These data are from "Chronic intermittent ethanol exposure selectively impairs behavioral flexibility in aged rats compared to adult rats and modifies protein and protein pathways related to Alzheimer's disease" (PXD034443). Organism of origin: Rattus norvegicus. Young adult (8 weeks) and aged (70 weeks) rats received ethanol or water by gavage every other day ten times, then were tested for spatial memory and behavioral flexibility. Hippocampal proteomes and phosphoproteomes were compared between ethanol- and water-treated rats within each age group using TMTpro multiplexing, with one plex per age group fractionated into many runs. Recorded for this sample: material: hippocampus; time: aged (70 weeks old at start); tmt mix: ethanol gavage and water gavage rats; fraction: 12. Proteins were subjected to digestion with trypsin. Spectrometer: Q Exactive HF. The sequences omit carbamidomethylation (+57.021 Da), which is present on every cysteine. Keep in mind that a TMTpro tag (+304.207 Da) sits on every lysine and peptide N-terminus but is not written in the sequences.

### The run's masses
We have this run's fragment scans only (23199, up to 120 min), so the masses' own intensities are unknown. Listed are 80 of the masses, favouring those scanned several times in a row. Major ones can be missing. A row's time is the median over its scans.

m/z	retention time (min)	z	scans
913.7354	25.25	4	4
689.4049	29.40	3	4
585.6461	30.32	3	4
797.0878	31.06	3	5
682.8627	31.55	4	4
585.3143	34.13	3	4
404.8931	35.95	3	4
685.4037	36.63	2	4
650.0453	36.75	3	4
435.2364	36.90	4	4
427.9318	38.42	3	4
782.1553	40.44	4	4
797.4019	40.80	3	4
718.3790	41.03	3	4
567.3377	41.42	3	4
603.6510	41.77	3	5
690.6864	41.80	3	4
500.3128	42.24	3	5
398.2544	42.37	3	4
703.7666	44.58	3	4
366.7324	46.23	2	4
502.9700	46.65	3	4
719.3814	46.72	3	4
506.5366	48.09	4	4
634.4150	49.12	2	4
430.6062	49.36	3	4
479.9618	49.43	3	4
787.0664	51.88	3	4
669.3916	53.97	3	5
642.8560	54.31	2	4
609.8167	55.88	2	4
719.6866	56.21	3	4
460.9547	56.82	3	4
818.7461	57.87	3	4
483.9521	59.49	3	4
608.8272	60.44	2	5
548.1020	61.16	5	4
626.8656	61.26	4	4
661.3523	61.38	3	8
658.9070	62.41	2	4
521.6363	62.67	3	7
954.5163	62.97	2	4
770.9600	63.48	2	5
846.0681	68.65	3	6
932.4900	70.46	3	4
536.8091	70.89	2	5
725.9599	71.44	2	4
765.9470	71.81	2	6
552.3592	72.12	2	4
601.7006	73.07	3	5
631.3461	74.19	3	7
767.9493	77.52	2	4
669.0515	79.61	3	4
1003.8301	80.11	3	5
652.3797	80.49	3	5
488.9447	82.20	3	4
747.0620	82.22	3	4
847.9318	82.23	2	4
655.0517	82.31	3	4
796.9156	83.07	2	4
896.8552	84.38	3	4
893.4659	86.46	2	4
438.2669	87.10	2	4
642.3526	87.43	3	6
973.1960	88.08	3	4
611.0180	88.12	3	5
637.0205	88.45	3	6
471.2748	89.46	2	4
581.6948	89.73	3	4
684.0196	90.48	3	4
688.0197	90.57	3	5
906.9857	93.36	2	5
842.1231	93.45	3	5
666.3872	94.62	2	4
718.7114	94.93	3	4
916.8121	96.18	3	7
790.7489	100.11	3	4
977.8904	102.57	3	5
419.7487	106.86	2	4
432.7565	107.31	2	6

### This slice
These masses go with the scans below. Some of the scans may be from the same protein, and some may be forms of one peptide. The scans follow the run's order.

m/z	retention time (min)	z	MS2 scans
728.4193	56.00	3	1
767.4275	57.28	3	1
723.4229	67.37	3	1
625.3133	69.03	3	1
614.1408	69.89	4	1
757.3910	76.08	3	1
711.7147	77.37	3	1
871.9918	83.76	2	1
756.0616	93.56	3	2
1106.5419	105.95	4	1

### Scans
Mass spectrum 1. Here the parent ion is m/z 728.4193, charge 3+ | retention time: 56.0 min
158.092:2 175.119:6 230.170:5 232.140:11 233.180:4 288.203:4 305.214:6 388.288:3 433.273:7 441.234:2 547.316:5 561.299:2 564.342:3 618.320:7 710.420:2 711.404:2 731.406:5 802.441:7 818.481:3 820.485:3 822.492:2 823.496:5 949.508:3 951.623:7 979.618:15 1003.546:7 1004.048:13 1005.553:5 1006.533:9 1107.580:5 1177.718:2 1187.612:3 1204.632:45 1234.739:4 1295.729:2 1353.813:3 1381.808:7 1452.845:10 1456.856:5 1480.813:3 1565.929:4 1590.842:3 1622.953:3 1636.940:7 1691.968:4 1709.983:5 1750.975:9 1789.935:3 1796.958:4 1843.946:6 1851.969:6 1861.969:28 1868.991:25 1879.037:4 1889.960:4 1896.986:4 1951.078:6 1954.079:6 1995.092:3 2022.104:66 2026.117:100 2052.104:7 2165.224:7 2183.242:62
Annotated peaks:
ion	m/z
y1 +R	175.119
y2 +G	232.140
y5 +SIE	561.299
y6 +G	618.320
y7 +L	731.406
y8 +A	802.441
y9 +F	949.508
y10 +G	1006.533
y11 +T	1107.580
y12 +P	1204.632
y13 +K	1636.940
y14 +N	1750.975
b1 +Q	433.273
b2 +N	547.316
b3 +K	979.618
b5 +PT	1177.718
b6 +G	1234.739
b7 +F	1381.808
b8 +A	1452.845
b9 +L	1565.929
b10 +G	1622.953
b11 +S	1709.983
y1-NH3	158.092
y12-NH3	1187.612
b11-H2O	1691.968
a3	951.623
a7	1353.813
precursor	2183.242
cleaved tag	305.214
Candidates:
* QNKPTGFALGSIEGR: high, 99%
Source protein: mRNA export factor (Rae1, Q3SWS8)

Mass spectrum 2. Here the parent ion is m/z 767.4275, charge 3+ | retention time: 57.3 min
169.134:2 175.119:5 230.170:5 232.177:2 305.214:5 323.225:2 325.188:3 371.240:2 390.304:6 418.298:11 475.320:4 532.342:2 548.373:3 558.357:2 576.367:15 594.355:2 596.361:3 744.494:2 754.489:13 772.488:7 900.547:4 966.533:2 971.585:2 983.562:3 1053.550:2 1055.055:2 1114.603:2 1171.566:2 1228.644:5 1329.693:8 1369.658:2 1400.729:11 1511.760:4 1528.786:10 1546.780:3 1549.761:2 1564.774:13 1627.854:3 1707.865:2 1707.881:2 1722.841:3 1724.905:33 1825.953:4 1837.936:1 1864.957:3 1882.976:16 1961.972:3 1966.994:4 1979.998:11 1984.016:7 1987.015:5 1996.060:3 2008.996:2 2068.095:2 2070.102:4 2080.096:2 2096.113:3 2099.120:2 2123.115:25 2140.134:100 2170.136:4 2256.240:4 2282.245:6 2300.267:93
Annotated peaks:
ion	m/z
y1 +R	175.119
y3 +FK	754.489
y5 +ND	983.562
y6 +M	1114.603
y7 +N	1228.644
y8 +T	1329.693
y9 +A	1400.729
y10 +Q	1528.786
y11 +V	1627.854
y12 +P	1724.905
y13 +T	1825.953
y14 +G	1882.976
b1 +I	418.298
b2 +G	475.320
b3 +T	576.367
b5 +PV	772.488
b6 +Q	900.547
b7 +A	971.585
b12	1546.780
y5-NH3	966.533
y10-NH3	1511.760
y12-NH3	1707.881
y14-H2O	1864.957
b3-H2O	558.357
a1	390.304
a3	548.373
a5	744.494
precursor	2300.267
internal PVQ	325.188
cleaved tag	305.214
Candidates:
* IGTPVQATNMNDFKR: high, 99%
Source protein: Thioredoxin-like protein 1 (Txnl1, Q920J4)

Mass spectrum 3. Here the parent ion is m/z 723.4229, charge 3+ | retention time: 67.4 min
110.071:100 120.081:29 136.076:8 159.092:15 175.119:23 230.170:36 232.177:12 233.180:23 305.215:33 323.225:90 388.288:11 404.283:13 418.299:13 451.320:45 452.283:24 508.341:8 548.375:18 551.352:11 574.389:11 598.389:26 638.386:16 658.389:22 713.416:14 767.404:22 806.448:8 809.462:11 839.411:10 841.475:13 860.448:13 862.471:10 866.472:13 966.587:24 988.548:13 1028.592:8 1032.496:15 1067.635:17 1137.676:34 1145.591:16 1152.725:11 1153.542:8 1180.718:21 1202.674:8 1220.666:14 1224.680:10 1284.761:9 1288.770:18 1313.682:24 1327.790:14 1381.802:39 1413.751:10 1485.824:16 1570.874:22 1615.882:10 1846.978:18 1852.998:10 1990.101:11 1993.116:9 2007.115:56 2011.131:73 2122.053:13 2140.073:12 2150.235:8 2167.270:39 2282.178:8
Annotated peaks:
ion	m/z
y1 +K	451.320
y2 +F	598.389
y3 +D	713.416
y4 +Q	841.475
y5 +F	988.548
y7 +TL	1202.674
b3 +NKD	966.587
b4 +T	1067.635
b5 +L	1180.718
b6 +F	1327.790
b8 +QD	1570.874
a5	1152.725
immonium F	120.081
cleaved tag	305.215
Candidates:
* NKDTLFQDFK: high, 99%
Source protein: Unconventional myosin-Id (Myo1d, Q63357)

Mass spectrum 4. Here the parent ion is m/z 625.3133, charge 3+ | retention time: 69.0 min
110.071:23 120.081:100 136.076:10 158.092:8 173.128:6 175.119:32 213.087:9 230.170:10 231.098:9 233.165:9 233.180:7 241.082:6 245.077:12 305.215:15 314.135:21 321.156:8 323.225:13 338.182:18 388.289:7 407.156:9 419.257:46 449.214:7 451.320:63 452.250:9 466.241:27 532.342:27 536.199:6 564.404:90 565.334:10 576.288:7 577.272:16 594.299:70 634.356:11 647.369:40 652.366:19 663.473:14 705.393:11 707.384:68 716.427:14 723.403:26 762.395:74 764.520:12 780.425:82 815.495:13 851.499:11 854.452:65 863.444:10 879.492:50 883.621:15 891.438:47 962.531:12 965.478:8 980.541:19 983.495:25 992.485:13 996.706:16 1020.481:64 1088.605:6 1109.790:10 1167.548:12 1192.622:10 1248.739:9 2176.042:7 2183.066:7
Annotated peaks:
ion	m/z
y1 +R	175.119
y2 +Y	338.182
y3 +Q	466.241
y4 +Q	594.299
y5 +L	707.384
y6 +F	854.452
y7 +E	983.495
b1 +N	419.257
b2 +L	532.342
b3 +D	647.369
b4 +D	762.395
b5 +E	891.438
b6 +E	1020.481
b7 +F	1167.548
y1-NH3	158.092
y2-NH3	321.156
y3-NH3	449.214
y4-H2O	576.288
y4-NH3	577.272
y7-H2O	965.478
a5	863.444
a6	992.485
internal DE	245.077
immonium F	120.081
immonium Y	136.076
cleaved tag	305.215
Candidates:
* NLDDEEFLQQYR: high, 99%
Source protein: Phosducin-like protein (Pdcl, Q63737)

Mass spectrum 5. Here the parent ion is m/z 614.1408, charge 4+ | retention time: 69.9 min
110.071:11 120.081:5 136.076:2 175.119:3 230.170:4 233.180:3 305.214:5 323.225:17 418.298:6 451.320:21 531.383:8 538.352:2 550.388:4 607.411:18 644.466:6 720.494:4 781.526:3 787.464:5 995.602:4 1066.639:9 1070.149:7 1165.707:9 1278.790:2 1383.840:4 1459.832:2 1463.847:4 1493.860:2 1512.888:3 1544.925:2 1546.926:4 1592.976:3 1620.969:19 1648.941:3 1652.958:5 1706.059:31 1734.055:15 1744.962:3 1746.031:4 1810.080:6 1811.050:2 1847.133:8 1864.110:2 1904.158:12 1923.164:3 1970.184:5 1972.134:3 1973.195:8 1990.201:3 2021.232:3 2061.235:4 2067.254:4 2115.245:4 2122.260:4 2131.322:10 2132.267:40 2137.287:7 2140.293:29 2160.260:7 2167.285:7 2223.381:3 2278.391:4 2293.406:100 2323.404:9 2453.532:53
Annotated peaks:
ion	m/z
y1 +K	451.320
y2 +R	607.411
y3 +L	720.494
y12	1923.164
b1 +I	418.298
b2 +I	531.383
b10	1620.969
b11 +I	1734.055
b12 +L	1847.133
precursor	2453.532
cleaved tag	305.214
Candidates:
* IIPPPGATKDILRK with a sodium ion in place of a proton (+21.982 Da) (unlocalised): low, 40%
* something else: low, 60%
Source protein: Methenyltetrahydrofolate synthase domain-containing protein (Mthfsd, A0ABK0LWI4), if the peptide is right

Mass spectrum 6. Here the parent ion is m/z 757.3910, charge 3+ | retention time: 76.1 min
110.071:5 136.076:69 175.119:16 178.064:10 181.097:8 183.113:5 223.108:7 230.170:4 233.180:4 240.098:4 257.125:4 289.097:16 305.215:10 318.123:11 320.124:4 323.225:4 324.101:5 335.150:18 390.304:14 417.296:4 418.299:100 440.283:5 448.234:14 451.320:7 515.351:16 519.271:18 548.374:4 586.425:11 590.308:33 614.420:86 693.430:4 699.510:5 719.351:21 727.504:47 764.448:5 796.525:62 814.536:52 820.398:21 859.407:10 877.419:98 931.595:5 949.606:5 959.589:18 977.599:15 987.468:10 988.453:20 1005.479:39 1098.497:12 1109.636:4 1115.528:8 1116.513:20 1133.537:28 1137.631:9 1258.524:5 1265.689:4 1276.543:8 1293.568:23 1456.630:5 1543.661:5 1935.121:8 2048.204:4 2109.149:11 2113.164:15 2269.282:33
Annotated peaks:
ion	m/z
y1 +R	175.119
y2 +C	335.150
y3 +I	448.234
y4 +A	519.271
y5 +A	590.308
y6 +E	719.351
y7 +T	820.398
y8 +G	877.419
y9 +Q	1005.479
y10 +Q	1133.537
y11 +C	1293.568
y12 +Y	1456.630
y13 +S	1543.661
b1 +L	418.299
b2 +P	515.351
b3 +V	614.420
b4 +L	727.504
b5 +S	814.536
b6 +Y	977.599
b7 +C	1137.631
b8 +Q	1265.689
y2-NH3	318.123
y8-H2O	859.407
y9-H2O	987.468
y9-NH3	988.453
y10-H2O	1115.528
y10-NH3	1116.513
y11-NH3	1276.543
b5-H2O	796.525
b6-H2O	959.589
a1	390.304
a3	586.425
a4	699.510
a6	949.606
a7	1109.636
internal QQ	257.125
internal CQ	289.097
internal YC	324.101
immonium Y	136.076
cleaved tag	305.215
Candidates:
* LPVLSYCQQGTEAAICR: high, 99%
Source protein: Phosphatidylinositol-3,5-bisphosphate 3-phosphatase MTMR6 (Mtmr6, A0A0G2JXT6)

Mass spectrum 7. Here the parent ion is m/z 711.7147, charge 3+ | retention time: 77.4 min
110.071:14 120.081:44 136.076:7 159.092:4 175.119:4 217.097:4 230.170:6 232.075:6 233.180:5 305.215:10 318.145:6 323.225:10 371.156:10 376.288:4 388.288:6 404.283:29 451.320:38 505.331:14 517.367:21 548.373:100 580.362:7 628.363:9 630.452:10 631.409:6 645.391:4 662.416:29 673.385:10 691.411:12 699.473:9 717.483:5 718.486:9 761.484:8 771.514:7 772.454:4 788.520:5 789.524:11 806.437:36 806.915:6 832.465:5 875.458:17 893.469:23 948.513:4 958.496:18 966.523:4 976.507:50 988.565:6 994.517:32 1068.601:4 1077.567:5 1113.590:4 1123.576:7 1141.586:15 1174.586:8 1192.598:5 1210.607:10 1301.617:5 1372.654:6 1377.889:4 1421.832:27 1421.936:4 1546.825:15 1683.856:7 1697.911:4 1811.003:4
Annotated peaks:
ion	m/z
y1 +K	451.320
y2 +P	548.373
y3 +N	662.416
y4 +V	761.484
b1 +V	404.283
b2 +T	505.331
b3 +W	691.411
b4 +D	806.437
b5 +S	893.469
b6 +T	994.517
b7 +F	1141.586
b8 +C	1301.617
b9 +A	1372.654
y3-NH3	645.391
b5-H2O	875.458
b6-H2O	976.507
b7-H2O	1123.576
a1	376.288
a6	966.523
a7	1113.590
internal CA	232.075
immonium F	120.081
immonium W	159.092
cleaved tag	305.215
Candidates:
* VTWDSTFCAVNPK: high, 99%
Source protein: Coronin-1B (Coro1b, O89046)

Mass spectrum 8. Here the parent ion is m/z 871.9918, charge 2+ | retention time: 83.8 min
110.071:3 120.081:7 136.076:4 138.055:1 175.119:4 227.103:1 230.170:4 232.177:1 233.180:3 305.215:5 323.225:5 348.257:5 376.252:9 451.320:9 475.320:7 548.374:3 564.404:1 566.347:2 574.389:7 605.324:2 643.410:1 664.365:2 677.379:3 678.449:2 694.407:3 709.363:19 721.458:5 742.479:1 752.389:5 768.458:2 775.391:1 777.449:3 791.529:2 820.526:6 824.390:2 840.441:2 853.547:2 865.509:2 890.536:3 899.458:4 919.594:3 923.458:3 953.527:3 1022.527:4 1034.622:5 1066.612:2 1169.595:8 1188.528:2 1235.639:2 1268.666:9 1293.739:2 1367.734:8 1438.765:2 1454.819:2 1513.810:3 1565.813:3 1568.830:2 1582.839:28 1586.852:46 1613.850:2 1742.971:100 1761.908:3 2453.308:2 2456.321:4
Annotated peaks:
ion	m/z
y1 +R	175.119
y6	709.363
y7 +D	824.390
y8 +V	923.458
y9 +V	1022.527
y10 +F	1169.595
y11 +V	1268.666
y12 +V	1367.734
b1 +A	376.252
b2 +V	475.320
b3 +V	574.389
b4 +F	721.458
b5 +V	820.526
b6 +V	919.594
b7 +D	1034.622
b10 +SAT	1293.739
a1	348.257
precursor	1742.971
immonium F	120.081
cleaved tag	305.215
Candidates:
* AVVFVVDSATFQR: high, 99%
Source protein: Signal recognition particle receptor subunit beta (Q7TP24)

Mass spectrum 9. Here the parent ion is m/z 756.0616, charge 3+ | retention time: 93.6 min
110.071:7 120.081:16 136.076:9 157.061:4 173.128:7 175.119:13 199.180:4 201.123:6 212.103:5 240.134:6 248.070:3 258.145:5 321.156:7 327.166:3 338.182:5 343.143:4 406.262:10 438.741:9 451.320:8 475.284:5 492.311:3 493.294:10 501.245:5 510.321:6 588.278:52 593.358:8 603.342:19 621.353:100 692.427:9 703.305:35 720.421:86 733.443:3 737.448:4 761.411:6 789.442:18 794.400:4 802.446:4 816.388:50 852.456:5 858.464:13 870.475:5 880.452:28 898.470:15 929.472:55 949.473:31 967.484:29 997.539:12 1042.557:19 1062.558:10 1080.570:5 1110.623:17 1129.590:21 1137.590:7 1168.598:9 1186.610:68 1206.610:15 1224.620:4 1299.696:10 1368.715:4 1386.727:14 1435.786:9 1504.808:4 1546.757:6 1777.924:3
Annotated peaks:
ion	m/z
y1 +R	175.119
y2 +Y	338.182
y3 +Y	501.245
y4 +S	588.278
y5 +D	703.305
y6 +L	816.388
y7 +L	929.472
y8 +L	1042.557
y9 +S	1129.590
y10 +G	1186.610
y11 +L	1299.696
y12 +S	1386.727
y13 +C	1546.757
b1 +T	406.262
b2 +S	493.294
b3 +Q	621.353
b4 +V	720.421
b5 +C	880.452
b6 +S	967.484
b7 +L	1080.570
b8 +G	1137.590
b9 +S	1224.620
y2-NH3	321.156
y10-H2O	1168.598
y12-H2O	1368.715
b2-H2O	475.284
b3-H2O	603.342
b6-H2O	949.473
b7-H2O	1062.558
b9-H2O	1206.610
a3	593.358
a4	692.427
a5	852.456
internal SL-CO	173.128
internal SL	201.123
internal SLG-H2O	240.134
internal CS	248.070
internal SLG	258.145
immonium Y	136.076
Candidates:
* TSQVCSLGSLLLDSYYR: high, 99%
Source protein: Phosphatidylinositol-3,5-bisphosphate 3-phosphatase MTMR6 (Mtmr6, A0A0G2JXT6)

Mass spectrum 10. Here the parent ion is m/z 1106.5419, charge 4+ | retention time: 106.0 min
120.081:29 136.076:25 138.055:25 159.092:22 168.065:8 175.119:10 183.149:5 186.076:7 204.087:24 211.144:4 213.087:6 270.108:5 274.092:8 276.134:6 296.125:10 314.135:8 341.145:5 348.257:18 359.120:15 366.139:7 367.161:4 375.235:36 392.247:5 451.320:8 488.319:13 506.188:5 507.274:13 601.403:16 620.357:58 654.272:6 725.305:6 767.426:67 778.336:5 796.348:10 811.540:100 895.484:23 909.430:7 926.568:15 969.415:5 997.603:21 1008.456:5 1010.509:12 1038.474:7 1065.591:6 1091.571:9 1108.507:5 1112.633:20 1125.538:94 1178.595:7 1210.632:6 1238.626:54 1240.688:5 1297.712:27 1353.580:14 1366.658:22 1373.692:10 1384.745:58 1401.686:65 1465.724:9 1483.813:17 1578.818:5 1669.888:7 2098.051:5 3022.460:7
Annotated peaks:
ion	m/z
y1 +R	175.119
y3 +SL	375.235
y4 +I	488.319
y5 +L	601.403
y7 +PI	811.540
y8 +D	926.568
y9 +A	997.603
y10 +D	1112.633
y11 +Q	1240.688
y12 +G	1297.712
y13 +S	1384.745
y14 +V	1483.813
y15 +W	1669.888
y29	3022.460
b1 +S	392.247
b2 +D	507.274
b3 +L	620.357
b4 +F	767.426
b5 +Q	895.484
b6 +D	1010.509
b7 +D	1125.538
b8 +L	1238.626
b9 +Y	1401.686
b7-NH3	1108.507
a8	1210.632
a9	1373.692
internal PI-CO	183.149
internal PI	211.144
internal PD	213.087
internal GPD	270.108
internal FQ	276.134
internal PDT-H2O	296.125
internal PDT	314.135
internal AGPD	341.145
internal QDD	359.120
internal FQDD	506.188
immonium F	120.081
immonium Y	136.076
immonium W	159.092
Candidates:
* SDLFQDDLYPDTAGPDAALEAEDWVSGQDADPILISLR: high, 99%
Source protein: Coronin-1B (Coro1b, O89046)

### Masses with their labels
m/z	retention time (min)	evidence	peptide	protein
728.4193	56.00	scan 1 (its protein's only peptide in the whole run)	QNKPTGFALGSIEGR	Rae1 (rests on one peptide)
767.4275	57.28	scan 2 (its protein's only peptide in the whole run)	IGTPVQATNMNDFKR	Txnl1 (rests on one peptide)
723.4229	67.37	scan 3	NKDTLFQDFK	Myo1d
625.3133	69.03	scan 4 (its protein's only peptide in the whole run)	NLDDEEFLQQYR	Pdcl (rests on one peptide)
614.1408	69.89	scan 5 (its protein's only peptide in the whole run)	IIPPPGATKDILRK with a sodium ion in place of a proton (+21.982 Da); the site is not settled (only a guess)	Mthfsd, if the peptide is right (rests on one peptide)
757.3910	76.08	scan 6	LPVLSYCQQGTEAAICR	Mtmr6
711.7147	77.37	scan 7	VTWDSTFCAVNPK	Coro1b
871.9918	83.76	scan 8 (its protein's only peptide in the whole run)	AVVFVVDSATFQR	Signal recognition particle receptor subunit beta (Q7TP24) (rests on one peptide)
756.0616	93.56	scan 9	TSQVCSLGSLLLDSYYR	Mtmr6
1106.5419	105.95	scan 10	SDLFQDDLYPDTAGPDAALEAEDWVSGQDADPILISLR	Coro1b

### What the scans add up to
- Scans 6 and 9: 2 peptides of Phosphatidylinositol-3,5-bisphosphate 3-phosphatase MTMR6 (Mtmr6, A0A0G2JXT6). These scans cover residues 186-202 and 381-397 of its 655 residues.
- Scans 7 and 10: 2 peptides of Coronin-1B (Coro1b, O89046). These scans cover residues 34-46 and 356-393 of its 484 residues.